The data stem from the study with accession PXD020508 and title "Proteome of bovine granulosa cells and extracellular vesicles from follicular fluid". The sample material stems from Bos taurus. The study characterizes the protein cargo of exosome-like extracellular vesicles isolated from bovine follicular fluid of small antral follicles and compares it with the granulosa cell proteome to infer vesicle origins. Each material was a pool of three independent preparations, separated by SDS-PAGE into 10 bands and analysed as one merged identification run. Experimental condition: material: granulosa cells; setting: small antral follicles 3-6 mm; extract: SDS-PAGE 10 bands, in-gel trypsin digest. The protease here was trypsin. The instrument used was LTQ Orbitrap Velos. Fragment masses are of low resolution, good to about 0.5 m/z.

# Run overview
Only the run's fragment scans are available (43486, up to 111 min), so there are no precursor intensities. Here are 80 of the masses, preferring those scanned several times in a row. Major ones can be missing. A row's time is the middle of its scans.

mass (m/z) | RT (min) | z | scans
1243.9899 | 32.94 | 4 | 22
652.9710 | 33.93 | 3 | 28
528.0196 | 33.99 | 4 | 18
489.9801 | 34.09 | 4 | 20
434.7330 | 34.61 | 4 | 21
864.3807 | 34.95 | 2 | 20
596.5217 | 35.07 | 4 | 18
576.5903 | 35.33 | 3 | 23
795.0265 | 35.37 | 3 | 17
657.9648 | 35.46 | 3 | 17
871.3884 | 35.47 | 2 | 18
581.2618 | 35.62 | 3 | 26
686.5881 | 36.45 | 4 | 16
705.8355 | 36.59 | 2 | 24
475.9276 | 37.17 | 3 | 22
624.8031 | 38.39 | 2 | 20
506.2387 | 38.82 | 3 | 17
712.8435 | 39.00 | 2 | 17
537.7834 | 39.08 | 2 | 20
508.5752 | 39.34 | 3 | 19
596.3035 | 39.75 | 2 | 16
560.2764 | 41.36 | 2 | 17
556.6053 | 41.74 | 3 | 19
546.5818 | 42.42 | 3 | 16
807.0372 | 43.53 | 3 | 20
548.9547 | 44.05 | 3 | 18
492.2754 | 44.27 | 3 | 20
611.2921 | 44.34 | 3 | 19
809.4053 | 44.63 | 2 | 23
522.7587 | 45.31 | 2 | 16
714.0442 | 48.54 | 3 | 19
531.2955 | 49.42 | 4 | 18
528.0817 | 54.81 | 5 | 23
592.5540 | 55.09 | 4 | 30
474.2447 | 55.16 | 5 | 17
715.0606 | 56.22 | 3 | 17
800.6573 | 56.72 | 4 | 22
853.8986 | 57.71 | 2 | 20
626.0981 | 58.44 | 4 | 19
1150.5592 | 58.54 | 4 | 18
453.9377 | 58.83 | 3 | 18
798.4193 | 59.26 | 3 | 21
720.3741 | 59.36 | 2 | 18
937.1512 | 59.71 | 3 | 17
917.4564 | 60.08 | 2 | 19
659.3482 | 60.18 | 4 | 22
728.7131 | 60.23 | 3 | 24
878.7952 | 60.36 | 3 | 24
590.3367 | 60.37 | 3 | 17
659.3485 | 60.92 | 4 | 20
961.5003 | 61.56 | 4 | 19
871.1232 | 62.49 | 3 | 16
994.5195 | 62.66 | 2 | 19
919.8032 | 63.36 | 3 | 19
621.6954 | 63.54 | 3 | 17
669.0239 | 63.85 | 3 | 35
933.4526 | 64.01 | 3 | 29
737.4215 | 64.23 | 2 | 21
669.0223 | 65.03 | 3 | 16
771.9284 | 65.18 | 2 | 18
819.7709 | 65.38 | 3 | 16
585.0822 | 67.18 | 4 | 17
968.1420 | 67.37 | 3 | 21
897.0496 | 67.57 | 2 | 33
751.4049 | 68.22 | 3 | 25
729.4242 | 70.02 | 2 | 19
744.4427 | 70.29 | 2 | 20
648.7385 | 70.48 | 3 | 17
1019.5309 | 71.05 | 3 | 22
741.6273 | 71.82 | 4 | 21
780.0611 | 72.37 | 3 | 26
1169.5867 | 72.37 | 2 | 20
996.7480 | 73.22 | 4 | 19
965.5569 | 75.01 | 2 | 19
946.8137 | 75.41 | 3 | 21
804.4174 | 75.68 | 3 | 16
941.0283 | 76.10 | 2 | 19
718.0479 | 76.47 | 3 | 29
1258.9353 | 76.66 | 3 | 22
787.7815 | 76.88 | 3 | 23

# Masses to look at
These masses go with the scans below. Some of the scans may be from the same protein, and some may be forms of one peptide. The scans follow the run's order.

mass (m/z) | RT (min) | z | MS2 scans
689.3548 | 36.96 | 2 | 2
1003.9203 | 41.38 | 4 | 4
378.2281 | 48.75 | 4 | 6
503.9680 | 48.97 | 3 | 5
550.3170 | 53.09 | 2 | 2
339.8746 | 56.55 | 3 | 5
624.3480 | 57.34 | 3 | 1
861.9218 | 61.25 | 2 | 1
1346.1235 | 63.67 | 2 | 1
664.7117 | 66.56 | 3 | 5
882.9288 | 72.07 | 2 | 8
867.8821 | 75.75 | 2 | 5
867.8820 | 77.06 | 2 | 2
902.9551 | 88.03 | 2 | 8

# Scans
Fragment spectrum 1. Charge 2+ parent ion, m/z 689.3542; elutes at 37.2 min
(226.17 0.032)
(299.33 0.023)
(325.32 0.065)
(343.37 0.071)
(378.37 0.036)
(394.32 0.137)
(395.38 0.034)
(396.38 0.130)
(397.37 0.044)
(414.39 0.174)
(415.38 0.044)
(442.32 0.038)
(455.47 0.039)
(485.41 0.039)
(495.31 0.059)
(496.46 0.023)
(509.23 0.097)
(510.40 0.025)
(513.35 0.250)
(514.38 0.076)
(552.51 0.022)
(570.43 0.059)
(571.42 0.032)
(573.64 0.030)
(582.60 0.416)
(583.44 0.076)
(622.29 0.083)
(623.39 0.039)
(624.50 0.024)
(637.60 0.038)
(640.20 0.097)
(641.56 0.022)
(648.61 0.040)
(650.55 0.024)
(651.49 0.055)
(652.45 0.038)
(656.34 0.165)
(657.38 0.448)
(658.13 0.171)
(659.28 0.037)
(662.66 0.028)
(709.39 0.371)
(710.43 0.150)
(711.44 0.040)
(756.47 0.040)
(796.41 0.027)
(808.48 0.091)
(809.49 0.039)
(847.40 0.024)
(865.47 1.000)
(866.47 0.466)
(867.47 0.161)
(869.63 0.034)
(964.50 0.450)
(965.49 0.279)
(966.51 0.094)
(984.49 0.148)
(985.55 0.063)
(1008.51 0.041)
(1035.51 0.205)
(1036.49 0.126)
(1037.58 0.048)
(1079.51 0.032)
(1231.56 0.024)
Labelled peaks:
m/z 394.32: y3+
m/z 509.23: y4+
m/z 622.29: y5+
m/z 709.39: y6+
m/z 808.48: y7+
m/z 865.47: y8+
m/z 964.50: y9+
m/z 1035.51: y10+
m/z 582.60: y11++
m/z 640.20: y12++
m/z 343.37: b3+
m/z 414.39: b4+
m/z 513.35: b5+
m/z 570.43: b6+
m/z 756.47: b8+
m/z 869.63: b9+
m/z 984.49: b10+
m/z 1231.56: b12+
m/z 847.40: y8-H2O+
m/z 325.32: b3-H2O+
m/z 495.31: b5-H2O+
m/z 552.51: b6-H2O+
m/z 651.49: b7-H2O+
m/z 485.41: a5+
m/z 395.38: y3+ isotope
m/z 415.38: b4+ isotope
m/z 510.40: y4+ isotope
m/z 514.38: b5+ isotope
m/z 623.39: y5+ isotope
m/z 710.43: y6+ isotope
m/z 809.49: y7+ isotope
m/z 866.47: y8+ isotope
m/z 965.49: y9+ isotope
m/z 985.55: b10+ isotope
m/z 1036.49: y10+ isotope
Assignment: VDKAVGVSIDC(+57.02)SK (0.99)
Protein: Ig-like domain-containing protein (A0AAA9T0J6)

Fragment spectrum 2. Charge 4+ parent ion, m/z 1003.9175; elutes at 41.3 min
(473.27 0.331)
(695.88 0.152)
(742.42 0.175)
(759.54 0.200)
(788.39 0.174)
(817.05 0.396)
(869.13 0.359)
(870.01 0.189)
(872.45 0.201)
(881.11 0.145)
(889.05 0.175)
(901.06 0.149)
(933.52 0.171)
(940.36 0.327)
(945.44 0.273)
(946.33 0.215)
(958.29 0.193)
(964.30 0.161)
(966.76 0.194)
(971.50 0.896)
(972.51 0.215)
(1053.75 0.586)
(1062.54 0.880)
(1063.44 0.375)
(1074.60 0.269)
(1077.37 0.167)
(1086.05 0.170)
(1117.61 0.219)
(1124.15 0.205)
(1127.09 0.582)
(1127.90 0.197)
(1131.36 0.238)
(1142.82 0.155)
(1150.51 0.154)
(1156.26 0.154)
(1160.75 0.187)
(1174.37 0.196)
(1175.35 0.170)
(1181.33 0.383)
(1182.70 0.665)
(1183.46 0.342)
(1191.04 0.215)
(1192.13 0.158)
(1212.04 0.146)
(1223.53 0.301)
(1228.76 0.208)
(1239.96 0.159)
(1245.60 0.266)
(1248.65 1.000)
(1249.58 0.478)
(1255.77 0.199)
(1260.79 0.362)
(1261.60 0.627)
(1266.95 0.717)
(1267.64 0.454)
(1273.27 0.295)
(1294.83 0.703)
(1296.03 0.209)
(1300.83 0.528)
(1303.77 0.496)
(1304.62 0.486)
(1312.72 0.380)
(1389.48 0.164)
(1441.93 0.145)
Labelled peaks:
m/z 473.27: y4+
m/z 940.36: y8+
m/z 1077.37: y9+
m/z 869.13: y15++
m/z 933.52: y16++
m/z 1062.54: y18++
m/z 1127.09: y19++
m/z 1191.04: y20++
m/z 1248.65: y21++
m/z 1312.72: y22++
m/z 1441.93: y24++
m/z 1124.15: y28+++
m/z 1228.76: y31+++
m/z 1266.95: y32+++
m/z 1300.83: y33+++
m/z 1131.36: b10+
m/z 1389.48: b12+
m/z 759.54: b13++
m/z 817.05: b14++
m/z 881.11: b15++
m/z 945.44: b16++
m/z 1074.60: b18++
m/z 1142.82: b29+++
Assignment: ITDGQEKTEEEEQDQEEEEM(+15.99)TNTPVHSQHDPEDL (0.98)
Protein: Protein canopy homolog 4 (CNPY4, Q3SWX1)

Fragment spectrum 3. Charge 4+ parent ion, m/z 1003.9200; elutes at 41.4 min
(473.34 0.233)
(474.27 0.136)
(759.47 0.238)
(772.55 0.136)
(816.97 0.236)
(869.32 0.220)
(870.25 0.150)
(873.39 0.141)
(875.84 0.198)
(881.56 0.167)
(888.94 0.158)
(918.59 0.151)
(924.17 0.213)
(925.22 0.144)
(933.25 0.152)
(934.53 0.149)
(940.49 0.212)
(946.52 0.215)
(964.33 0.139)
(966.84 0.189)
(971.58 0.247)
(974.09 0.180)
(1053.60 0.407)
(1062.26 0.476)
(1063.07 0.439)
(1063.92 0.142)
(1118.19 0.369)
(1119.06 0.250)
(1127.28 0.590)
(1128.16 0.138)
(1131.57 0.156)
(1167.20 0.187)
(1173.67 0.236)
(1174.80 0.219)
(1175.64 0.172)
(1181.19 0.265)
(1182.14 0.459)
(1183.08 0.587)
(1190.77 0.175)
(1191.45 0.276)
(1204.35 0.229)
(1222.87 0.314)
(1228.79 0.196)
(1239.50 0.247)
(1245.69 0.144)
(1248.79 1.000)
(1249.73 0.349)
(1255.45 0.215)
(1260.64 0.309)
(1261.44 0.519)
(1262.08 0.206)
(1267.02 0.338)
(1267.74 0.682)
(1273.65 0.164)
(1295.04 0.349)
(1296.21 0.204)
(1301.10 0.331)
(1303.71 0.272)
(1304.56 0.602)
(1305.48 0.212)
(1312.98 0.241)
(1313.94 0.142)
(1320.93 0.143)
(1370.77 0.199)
The same precursor as scan 2 and at about the same time. Shared peaks include scan 2's y8+, y18++, y19++, y20++, y21++, y22++, y31+++ and y32+++.
Labelled peaks:
m/z 473.34: y4+
m/z 940.49: y8+
m/z 1273.65: y11+
m/z 1062.26: y18++
m/z 1127.28: y19++
m/z 1191.45: y20++
m/z 1248.79: y21++
m/z 1312.98: y22++
m/z 918.59: y23+++
m/z 1228.79: y31+++
m/z 1267.02: y32+++
m/z 772.55: b7+
m/z 873.39: b8+
m/z 1131.57: b10+
m/z 1260.64: b11+
m/z 759.47: b13++
m/z 816.97: b14++
m/z 1370.77: b23++
Assignment: ITDGQEKTEEEEQDQEEEEM(+15.99)TNTPVHSQHDPEDL (0.99)
Protein: Protein canopy homolog 4 (CNPY4, Q3SWX1)

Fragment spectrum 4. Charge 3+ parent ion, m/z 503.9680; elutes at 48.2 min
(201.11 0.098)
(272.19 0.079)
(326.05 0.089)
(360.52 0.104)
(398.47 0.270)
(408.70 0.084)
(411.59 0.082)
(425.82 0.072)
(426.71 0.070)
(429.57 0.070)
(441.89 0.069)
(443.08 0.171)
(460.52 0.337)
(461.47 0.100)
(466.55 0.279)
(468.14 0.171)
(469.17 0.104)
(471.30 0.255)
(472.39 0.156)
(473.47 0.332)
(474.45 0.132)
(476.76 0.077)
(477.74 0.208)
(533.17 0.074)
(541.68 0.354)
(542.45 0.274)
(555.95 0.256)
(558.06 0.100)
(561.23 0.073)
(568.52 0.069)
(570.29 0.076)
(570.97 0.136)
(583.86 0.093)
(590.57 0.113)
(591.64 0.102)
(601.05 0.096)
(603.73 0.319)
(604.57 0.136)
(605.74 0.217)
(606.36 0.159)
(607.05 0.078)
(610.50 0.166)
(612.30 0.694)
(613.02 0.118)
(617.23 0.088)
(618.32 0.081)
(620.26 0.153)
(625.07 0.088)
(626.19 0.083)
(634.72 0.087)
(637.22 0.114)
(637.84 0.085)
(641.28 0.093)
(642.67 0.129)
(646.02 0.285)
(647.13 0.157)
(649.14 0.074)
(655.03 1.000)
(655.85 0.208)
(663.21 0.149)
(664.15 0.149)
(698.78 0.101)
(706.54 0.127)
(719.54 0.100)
Labelled peaks:
m/z 473.47: y4+
m/z 610.50: y5+
m/z 460.52: y8++
m/z 541.68: y9++
m/z 441.89: b8-H2O++
m/z 272.19: a3+
m/z 474.45: y4+ isotope
Assignment: LADKYPIVHIGKR (0.99)
Protein: Procollagen-lysine,2-oxoglutarate 5-dioxygenase 2 (PLOD2, A7MB83)

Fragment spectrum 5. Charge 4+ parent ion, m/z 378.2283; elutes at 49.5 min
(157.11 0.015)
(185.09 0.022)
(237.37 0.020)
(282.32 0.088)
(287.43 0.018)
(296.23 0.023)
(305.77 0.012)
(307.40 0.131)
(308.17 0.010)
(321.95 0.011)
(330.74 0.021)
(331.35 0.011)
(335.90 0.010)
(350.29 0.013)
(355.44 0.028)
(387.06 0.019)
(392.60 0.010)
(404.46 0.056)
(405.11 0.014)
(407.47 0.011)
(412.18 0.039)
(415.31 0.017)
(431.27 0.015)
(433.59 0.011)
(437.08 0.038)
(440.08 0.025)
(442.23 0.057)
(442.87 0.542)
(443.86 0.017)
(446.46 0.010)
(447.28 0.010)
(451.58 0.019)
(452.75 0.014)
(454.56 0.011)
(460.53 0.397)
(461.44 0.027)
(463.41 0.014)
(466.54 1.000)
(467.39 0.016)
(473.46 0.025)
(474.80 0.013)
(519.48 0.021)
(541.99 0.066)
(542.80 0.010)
Same neutral mass as scan 4, at another charge. The peaks in common include scan 4's y4+, y8++ and y9++.
Labelled peaks:
m/z 473.46: y4+
m/z 355.44: y6++
m/z 460.53: y8++
m/z 307.40: y8+++
m/z 541.99: y9++
m/z 442.87: y11+++
m/z 466.54: y12+++
m/z 185.09: b2+
m/z 296.23: b5++
m/z 519.48: b9++
m/z 282.32: b3-H2O+
Assignment: LADKYPIVHIGKR (0.99)
Protein: Procollagen-lysine,2-oxoglutarate 5-dioxygenase 2 (PLOD2, A7MB83)

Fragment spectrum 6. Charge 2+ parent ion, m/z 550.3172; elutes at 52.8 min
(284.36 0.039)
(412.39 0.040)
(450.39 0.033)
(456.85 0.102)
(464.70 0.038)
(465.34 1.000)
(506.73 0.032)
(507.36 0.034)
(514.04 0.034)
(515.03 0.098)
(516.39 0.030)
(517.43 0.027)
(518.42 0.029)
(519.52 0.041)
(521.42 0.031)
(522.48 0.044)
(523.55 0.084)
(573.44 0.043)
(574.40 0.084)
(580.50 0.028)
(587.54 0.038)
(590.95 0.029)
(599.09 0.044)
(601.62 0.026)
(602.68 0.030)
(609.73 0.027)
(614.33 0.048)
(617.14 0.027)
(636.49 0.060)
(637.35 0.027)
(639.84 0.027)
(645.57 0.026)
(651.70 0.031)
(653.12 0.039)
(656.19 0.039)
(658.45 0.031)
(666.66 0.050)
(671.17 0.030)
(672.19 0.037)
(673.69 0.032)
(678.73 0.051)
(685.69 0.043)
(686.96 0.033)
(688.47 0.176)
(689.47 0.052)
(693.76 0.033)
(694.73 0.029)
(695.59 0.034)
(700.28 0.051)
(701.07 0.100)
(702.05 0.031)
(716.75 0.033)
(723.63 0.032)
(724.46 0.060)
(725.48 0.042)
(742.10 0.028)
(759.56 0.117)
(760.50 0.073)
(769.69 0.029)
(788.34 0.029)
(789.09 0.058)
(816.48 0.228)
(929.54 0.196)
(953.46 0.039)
Labelled peaks:
m/z 574.40: y5+
m/z 688.47: y6+
m/z 759.56: y7+
m/z 816.48: y8+
m/z 929.54: y9+
m/z 465.34: y9++
m/z 515.03: y10++
m/z 284.36: b3+
m/z 412.39: b5+
m/z 689.47: y6+ isotope
m/z 760.50: y7+ isotope
Assignment: AVLGANGWALK (0.99)
Protein: 3 beta-hydroxysteroid dehydrogenase/Delta 5-->4-isomerase (HSD3B, P14893)

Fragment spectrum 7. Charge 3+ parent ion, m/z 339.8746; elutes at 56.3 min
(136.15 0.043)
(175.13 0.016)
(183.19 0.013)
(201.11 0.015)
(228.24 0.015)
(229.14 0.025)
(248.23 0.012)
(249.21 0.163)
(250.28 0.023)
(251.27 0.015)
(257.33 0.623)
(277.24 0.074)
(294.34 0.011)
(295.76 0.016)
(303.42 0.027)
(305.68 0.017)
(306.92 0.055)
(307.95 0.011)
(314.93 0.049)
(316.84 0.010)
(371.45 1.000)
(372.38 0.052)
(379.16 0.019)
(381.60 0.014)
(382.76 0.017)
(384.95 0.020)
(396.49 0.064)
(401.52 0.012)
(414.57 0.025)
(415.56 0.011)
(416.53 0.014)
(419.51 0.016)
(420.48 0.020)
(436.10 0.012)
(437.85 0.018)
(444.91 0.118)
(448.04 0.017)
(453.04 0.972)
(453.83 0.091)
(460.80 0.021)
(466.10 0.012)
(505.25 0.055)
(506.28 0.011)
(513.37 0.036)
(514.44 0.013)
Labelled peaks:
m/z 303.42: y2+
m/z 513.37: y4+
m/z 257.33: y4++
m/z 314.93: y5++
m/z 371.45: y6++
m/z 453.04: y7++
m/z 277.24: b2+
m/z 505.25: b4+
m/z 249.21: a2+
m/z 136.15: immonium Y
m/z 506.28: b4+ isotope
m/z 514.44: y4+ isotope
Assignment: IYIDPLKR (0.99)
Protein: Procollagen-lysine,2-oxoglutarate 5-dioxygenase 2 (PLOD2, A7MB83)

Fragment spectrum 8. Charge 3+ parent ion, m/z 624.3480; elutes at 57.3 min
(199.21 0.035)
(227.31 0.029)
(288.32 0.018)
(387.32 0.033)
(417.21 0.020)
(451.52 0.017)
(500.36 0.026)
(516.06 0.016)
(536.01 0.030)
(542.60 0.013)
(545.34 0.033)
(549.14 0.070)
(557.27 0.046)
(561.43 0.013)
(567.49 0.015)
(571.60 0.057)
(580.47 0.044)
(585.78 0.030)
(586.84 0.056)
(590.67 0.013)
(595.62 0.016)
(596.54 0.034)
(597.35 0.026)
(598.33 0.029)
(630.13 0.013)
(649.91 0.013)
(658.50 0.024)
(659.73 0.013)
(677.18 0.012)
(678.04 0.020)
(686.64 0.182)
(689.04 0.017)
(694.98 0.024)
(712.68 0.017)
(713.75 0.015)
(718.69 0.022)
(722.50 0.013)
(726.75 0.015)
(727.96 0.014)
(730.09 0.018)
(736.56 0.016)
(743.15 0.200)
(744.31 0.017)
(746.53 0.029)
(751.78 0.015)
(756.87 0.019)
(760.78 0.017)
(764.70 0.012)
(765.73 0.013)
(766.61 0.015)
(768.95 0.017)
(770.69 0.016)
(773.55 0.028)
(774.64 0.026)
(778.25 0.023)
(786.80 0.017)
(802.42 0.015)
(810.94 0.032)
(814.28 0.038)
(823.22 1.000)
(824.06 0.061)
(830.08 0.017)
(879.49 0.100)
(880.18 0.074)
Labelled peaks:
m/z 545.34: y4+
m/z 658.50: y5+
m/z 773.55: y6+
m/z 580.47: y9++
m/z 686.64: y11++
m/z 743.15: y12++
m/z 823.22: y13++
m/z 879.49: y14++
m/z 227.31: b2+
m/z 500.36: b4+
m/z 199.21: a2+
Assignment: IIC(+57.02)LLVEEKDLQEIR (0.99)
Protein: 3 beta-hydroxysteroid dehydrogenase/Delta 5-->4-isomerase (HSD3B, P14893)

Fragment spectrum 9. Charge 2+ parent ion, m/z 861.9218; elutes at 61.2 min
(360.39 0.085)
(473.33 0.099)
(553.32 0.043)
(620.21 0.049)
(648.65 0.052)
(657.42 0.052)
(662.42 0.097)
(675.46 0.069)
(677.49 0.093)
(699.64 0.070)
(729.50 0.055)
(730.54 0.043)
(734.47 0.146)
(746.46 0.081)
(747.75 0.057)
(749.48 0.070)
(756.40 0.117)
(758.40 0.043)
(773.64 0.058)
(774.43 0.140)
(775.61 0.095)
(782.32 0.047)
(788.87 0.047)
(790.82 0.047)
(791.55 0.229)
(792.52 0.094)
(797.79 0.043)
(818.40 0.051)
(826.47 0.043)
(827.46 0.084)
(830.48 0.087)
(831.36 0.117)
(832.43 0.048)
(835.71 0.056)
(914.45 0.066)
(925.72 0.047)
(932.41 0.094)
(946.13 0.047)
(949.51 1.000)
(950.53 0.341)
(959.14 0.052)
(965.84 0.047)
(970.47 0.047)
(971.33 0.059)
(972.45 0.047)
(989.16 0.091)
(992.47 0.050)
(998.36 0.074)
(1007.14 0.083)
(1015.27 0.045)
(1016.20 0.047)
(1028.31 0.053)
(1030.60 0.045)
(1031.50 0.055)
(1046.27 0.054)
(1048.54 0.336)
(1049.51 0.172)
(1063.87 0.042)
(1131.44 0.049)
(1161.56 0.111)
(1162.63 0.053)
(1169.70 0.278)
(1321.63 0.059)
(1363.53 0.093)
Labelled peaks:
m/z 360.39: y3+
m/z 473.33: y4+
m/z 620.21: y5+
m/z 677.49: y6+
m/z 734.47: y7+
m/z 791.55: y8+
m/z 949.51: y10+
m/z 1048.54: y11+
m/z 1161.56: y12+
m/z 1321.63: y13+
m/z 826.47: y16++
m/z 675.46: b6+
m/z 774.43: b7+
m/z 932.41: b9+
m/z 1363.53: b14+
m/z 830.48: y9-H2O+
m/z 831.36: y9-NH3+
m/z 1030.60: y11-H2O+
m/z 1031.50: y11-NH3+
m/z 657.42: b6-H2O+
m/z 756.40: b7-H2O+
m/z 914.45: b9-H2O+
m/z 971.33: b10-H2O+
m/z 746.46: a7+
m/z 792.52: y8+ isotope
m/z 832.43: y9-NH3+ isotope
m/z 950.53: y10+ isotope
m/z 1049.51: y11+ isotope
m/z 1162.63: y12+ isotope
Assignment: AGWSC(+57.02)LVTGGGGFLGQR (0.99)
Protein: 3 beta-hydroxysteroid dehydrogenase/Delta 5-->4-isomerase (HSD3B, P14893)

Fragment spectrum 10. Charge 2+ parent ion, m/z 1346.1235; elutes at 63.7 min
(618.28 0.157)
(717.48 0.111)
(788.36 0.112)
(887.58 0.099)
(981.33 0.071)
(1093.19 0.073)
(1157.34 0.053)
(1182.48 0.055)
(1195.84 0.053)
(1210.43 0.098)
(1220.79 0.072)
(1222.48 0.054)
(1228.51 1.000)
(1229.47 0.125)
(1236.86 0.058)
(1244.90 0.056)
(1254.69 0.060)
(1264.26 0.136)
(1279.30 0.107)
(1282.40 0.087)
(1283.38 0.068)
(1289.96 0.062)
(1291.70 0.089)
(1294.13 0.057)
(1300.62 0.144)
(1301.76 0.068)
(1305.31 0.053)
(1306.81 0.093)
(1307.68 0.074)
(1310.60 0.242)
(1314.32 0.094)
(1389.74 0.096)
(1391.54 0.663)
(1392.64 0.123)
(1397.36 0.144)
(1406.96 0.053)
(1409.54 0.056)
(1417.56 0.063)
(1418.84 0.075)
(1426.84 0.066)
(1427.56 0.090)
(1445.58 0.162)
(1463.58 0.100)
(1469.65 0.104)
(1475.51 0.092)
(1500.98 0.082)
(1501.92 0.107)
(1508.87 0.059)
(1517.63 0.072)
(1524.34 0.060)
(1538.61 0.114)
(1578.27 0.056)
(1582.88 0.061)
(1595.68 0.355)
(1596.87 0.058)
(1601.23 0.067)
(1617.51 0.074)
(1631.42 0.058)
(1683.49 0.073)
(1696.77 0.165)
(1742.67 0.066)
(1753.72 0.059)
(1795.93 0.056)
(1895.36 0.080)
Labelled peaks:
m/z 618.28: y4+
m/z 717.48: y5+
m/z 788.36: y6+
m/z 887.58: y7+
m/z 1228.51: y10+
m/z 1391.54: y11+
m/z 1538.61: y12+
m/z 1595.68: y13+
m/z 1696.77: y14+
m/z 1795.93: y15+
m/z 1300.62: b12+
m/z 1463.58: b13+
m/z 1445.58: b13-H2O+
m/z 1229.47: y10+ isotope
m/z 1301.76: b12+ isotope
m/z 1392.64: y11+ isotope
m/z 1596.87: y13+ isotope
Assignment: STLSVTC(+57.02)M(+15.99)VTGFYPEDVAVEWQR (0.99)
Protein: Ig-like domain-containing protein (A0AAA9T0J6)

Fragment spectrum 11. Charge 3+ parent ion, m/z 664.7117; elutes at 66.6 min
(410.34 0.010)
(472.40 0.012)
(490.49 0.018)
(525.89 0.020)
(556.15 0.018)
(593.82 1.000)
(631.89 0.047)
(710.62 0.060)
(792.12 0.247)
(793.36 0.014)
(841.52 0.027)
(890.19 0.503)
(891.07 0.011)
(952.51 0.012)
Labelled peaks:
m/z 710.62: y13++
m/z 792.12: y14++
m/z 841.52: y15++
m/z 890.19: y16++
m/z 593.82: y16+++
m/z 631.89: y17+++
m/z 410.34: b4+
Assignment: VNPVYVGNVAWAHILALR (0.99)
Protein: 3 beta-hydroxysteroid dehydrogenase/Delta 5-->4-isomerase (HSD3B, P14893)

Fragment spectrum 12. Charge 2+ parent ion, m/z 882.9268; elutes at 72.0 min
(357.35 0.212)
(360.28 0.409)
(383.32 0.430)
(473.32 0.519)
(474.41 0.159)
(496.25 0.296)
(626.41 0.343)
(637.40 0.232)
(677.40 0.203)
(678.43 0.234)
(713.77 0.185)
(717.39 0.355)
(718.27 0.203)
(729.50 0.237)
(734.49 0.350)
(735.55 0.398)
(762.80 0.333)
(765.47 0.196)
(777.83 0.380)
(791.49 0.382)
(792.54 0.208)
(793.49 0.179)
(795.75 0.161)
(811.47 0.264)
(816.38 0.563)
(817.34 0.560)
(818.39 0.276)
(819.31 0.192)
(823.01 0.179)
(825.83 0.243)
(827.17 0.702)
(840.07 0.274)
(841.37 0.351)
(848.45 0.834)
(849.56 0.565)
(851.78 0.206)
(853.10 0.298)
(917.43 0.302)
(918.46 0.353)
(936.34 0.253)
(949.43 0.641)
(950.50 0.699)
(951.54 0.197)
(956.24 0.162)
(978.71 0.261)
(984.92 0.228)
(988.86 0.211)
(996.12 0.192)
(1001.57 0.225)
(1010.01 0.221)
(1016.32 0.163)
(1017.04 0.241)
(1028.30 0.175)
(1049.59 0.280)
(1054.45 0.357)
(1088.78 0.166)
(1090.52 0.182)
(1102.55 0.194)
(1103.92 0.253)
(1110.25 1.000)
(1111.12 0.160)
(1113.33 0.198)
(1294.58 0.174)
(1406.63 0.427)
Compared with scan 9, this peptide measures about 42.01 Da heavier. Recurring here: that scan's y3+, y4+, y6+, y7+, y8+ and y10+. Shifted by that mass: scan 9's b6+ to 717.39, b7+ to 816.38.
Labelled peaks:
m/z 360.28: y3+
m/z 473.32: y4+
m/z 677.40: y6+
m/z 734.49: y7+
m/z 791.49: y8+
m/z 848.45: y9+
m/z 949.43: y10+
m/z 717.39: b6+
m/z 816.38: b7+
m/z 917.43: b8+
m/z 474.41: y4+ isotope
m/z 718.27: b6+ isotope
m/z 792.54: y8+ isotope
m/z 849.56: y9+ isotope
Assignment: (+42.01)-AGWSC(+57.02)LVTGGGGFLGQR (0.99)
Protein: 3 beta-hydroxysteroid dehydrogenase/Delta 5-->4-isomerase (HSD3B, P14893)

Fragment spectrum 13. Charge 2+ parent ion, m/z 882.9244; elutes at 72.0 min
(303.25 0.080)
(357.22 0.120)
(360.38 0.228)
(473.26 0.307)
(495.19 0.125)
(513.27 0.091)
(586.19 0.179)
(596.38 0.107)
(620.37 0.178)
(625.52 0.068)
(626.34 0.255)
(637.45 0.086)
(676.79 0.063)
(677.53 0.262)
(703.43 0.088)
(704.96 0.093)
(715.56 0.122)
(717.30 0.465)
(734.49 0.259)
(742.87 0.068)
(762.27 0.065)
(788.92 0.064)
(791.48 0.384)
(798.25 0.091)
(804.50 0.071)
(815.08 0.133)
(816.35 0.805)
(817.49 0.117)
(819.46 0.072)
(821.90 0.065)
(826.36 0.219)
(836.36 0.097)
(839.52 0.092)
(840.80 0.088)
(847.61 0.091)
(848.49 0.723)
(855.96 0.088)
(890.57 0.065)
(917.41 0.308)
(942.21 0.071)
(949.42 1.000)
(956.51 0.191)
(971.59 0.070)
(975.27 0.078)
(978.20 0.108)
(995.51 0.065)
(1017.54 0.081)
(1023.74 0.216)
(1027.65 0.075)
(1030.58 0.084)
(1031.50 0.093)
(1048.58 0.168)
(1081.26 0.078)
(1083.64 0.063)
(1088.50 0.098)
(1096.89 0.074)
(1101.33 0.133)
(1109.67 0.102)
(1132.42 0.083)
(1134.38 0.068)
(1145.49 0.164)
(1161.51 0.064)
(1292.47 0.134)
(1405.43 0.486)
The same precursor as scan 12 and at about the same time. Recurring here: that scan's b8+, y3+, y4+, y6+, y7+, y8+, y9+ and y10+.
Labelled peaks:
m/z 303.25: y2+
m/z 360.38: y3+
m/z 473.26: y4+
m/z 620.37: y5+
m/z 677.53: y6+
m/z 734.49: y7+
m/z 791.48: y8+
m/z 848.49: y9+
m/z 949.42: y10+
m/z 1048.58: y11+
m/z 1161.51: y12+
m/z 704.96: y14++
m/z 826.36: y16++
m/z 357.22: b3+
m/z 717.30: b6+
m/z 816.35: b7+
m/z 917.41: b8+
m/z 1031.50: b10+
m/z 1088.50: b11+
m/z 1145.49: b12+
m/z 1292.47: b13+
m/z 1405.43: b14+
m/z 1030.58: y11-H2O+
m/z 788.92: y15-H2O++
m/z 586.19: b5-H2O+
m/z 956.51: b9-H2O+
m/z 798.25: b7-H2O+ or y15++
m/z 817.49: b7+ isotope
Assignment: (+42.01)-AGWSC(+57.02)LVTGGGGFLGQR (0.99)
Protein: 3 beta-hydroxysteroid dehydrogenase/Delta 5-->4-isomerase (HSD3B, P14893)

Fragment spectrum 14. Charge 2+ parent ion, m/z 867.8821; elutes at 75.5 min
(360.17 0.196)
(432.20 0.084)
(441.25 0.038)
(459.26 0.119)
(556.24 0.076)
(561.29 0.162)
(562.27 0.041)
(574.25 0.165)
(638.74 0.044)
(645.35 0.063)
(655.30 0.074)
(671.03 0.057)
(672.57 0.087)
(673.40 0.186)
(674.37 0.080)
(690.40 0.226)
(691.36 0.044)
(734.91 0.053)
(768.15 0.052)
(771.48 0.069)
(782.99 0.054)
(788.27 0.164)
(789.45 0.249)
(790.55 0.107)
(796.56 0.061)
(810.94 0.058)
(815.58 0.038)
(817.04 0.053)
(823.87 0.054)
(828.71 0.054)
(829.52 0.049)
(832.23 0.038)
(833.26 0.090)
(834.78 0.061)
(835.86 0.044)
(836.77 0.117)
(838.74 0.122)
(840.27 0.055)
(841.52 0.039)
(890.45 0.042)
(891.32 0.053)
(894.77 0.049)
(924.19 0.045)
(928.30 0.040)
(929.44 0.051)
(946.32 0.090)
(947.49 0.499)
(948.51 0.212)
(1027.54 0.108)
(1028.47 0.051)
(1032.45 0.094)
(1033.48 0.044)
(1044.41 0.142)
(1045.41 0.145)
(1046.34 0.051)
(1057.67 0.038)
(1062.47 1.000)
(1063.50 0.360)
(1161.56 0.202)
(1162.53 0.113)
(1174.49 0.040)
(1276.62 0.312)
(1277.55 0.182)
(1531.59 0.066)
Labelled peaks:
m/z 432.20: y4+
m/z 561.29: y5+
m/z 674.37: y6+
m/z 789.45: y7+
m/z 1032.45: y9+
m/z 1161.56: y10+
m/z 574.25: b5+
m/z 832.23: b7+
m/z 946.32: b8+
m/z 1174.49: b10+
m/z 771.48: y7-H2O+
m/z 556.24: b5-H2O+
m/z 928.30: b8-H2O+
m/z 929.44: b8-NH3+
m/z 1044.41: b9-NH3+
m/z 562.27: y5+ isotope
m/z 790.55: y7+ isotope
m/z 1162.53: y10+ isotope
Assignment: IDSEEEENDLEGLSR (0.90)
Protein: Kinesin family member 13A (KIF13A, A0A3Q1M245)

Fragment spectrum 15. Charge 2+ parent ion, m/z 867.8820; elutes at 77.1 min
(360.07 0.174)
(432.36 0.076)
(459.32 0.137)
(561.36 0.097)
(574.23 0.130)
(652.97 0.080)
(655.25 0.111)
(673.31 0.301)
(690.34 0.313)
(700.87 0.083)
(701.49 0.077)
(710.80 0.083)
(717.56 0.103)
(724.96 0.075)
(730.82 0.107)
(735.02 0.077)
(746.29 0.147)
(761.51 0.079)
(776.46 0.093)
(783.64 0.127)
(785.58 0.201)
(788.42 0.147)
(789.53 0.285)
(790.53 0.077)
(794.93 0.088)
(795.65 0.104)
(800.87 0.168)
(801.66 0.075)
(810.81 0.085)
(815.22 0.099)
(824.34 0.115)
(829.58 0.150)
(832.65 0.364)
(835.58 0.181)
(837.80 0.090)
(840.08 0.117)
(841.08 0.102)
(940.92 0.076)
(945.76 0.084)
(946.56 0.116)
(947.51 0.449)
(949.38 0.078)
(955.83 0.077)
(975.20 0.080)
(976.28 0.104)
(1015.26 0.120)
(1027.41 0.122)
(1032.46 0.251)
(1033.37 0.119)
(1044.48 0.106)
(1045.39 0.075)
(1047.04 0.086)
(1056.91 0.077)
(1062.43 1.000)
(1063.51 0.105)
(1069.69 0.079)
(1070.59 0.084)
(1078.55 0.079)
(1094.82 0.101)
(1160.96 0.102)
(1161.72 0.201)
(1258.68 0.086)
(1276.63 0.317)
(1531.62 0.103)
Same precursor as scan 14, but 2 min later. The peaks in common include that scan's b5+, b7+, b8+, y4+, y5+, y7+, y9+ and y10+.
Labelled peaks:
m/z 432.36: y4+
m/z 561.36: y5+
m/z 789.53: y7+
m/z 1032.46: y9+
m/z 1161.72: y10+
m/z 710.80: y12++
m/z 574.23: b5+
m/z 832.65: b7+
m/z 946.56: b8+
m/z 701.49: y12-H2O++
m/z 1044.48: b9-NH3+
m/z 790.53: y7+ isotope
m/z 1033.37: y9+ isotope
m/z 1045.39: b9-NH3+ isotope
Assignment: IDSEEEENDLEGLSR (0.90)
Protein: Kinesin family member 13A (KIF13A, A0A3Q1M245)

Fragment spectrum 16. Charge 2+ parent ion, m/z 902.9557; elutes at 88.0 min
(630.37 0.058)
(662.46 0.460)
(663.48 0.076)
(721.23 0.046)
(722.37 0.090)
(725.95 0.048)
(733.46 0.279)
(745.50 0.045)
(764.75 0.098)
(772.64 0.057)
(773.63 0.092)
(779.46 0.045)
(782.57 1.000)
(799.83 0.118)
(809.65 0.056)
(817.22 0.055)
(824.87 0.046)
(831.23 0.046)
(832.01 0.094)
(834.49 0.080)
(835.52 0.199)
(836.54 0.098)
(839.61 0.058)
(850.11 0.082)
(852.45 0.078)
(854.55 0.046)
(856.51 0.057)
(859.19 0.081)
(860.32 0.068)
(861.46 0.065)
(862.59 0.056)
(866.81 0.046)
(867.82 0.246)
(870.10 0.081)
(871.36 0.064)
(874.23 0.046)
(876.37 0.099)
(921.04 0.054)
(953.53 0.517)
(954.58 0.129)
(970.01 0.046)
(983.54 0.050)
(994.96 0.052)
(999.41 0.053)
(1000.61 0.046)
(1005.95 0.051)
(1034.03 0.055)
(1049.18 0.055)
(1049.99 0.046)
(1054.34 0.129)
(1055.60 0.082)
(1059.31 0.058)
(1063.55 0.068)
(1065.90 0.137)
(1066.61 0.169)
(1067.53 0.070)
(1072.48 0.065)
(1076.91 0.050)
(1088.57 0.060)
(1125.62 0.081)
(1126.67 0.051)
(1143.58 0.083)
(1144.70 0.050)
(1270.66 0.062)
Labelled peaks:
m/z 662.46: y5+
m/z 733.46: y6+
m/z 953.53: y8+
m/z 1066.61: y9+
m/z 1270.66: y11+
m/z 852.45: b8+
m/z 1072.48: b10+
m/z 1143.58: b11+
m/z 722.37: b7-NH3+
m/z 834.49: b8-H2O+
m/z 835.52: b8-NH3+
m/z 1055.60: b10-NH3+
m/z 1125.62: b11-H2O+
m/z 663.48: y5+ isotope
m/z 836.54: b8-NH3+ isotope
m/z 954.58: y8+ isotope
m/z 1067.53: y9+ isotope
m/z 1144.70: b11+ isotope
Assignment: YLNSGGFIGYAPYINR (0.90)
Protein: Procollagen-lysine,2-oxoglutarate 5-dioxygenase 2 (PLOD2, A7MB83)

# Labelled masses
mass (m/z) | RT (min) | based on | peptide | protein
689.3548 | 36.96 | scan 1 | VDKAVGVSIDC(+57.02)SK | Ig-like domain-containing protein (A0AAA9T0J6)
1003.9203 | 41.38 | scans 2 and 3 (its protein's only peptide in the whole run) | ITDGQEKTEEEEQDQEEEEM(+15.99)TNTPVHSQHDPEDL | CNPY4 (rests on one peptide)
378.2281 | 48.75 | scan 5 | LADKYPIVHIGKR | PLOD2
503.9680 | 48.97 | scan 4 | LADKYPIVHIGKR | PLOD2
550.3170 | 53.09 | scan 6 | AVLGANGWALK | HSD3B
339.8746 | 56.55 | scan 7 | IYIDPLKR | PLOD2
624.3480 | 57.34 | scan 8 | IIC(+57.02)LLVEEKDLQEIR | HSD3B
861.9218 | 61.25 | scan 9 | AGWSC(+57.02)LVTGGGGFLGQR | HSD3B
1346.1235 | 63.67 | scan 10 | STLSVTC(+57.02)M(+15.99)VTGFYPEDVAVEWQR | Ig-like domain-containing protein (A0AAA9T0J6)
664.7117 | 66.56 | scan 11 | VNPVYVGNVAWAHILALR | HSD3B
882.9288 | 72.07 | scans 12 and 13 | (+42.01)-AGWSC(+57.02)LVTGGGGFLGQR | HSD3B
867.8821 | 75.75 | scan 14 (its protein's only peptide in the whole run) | IDSEEEENDLEGLSR | KIF13A (rests on one peptide)
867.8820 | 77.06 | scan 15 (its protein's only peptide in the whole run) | IDSEEEENDLEGLSR | KIF13A (rests on one peptide)
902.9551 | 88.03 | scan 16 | YLNSGGFIGYAPYINR | PLOD2

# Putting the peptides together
- Scans 1 and 10: 2 peptides of Ig-like domain-containing protein (A0AAA9T0J6). These scans cover residues 61-73 and 206-228 of its 364 residues.
- Scans 4, 5, 7 and 16: 3 peptides of Procollagen-lysine,2-oxoglutarate 5-dioxygenase 2 (PLOD2, A7MB83). These scans cover residues 154-182 and 202-209 of its 762 residues.
- Scans 6, 8, 9, 11, 12 and 13: 4 peptides of 3 beta-hydroxysteroid dehydrogenase/Delta 5-->4-isomerase (HSD3B, P14893). These scans cover residues 2-33, 165-175 and 221-238 of its 373 residues.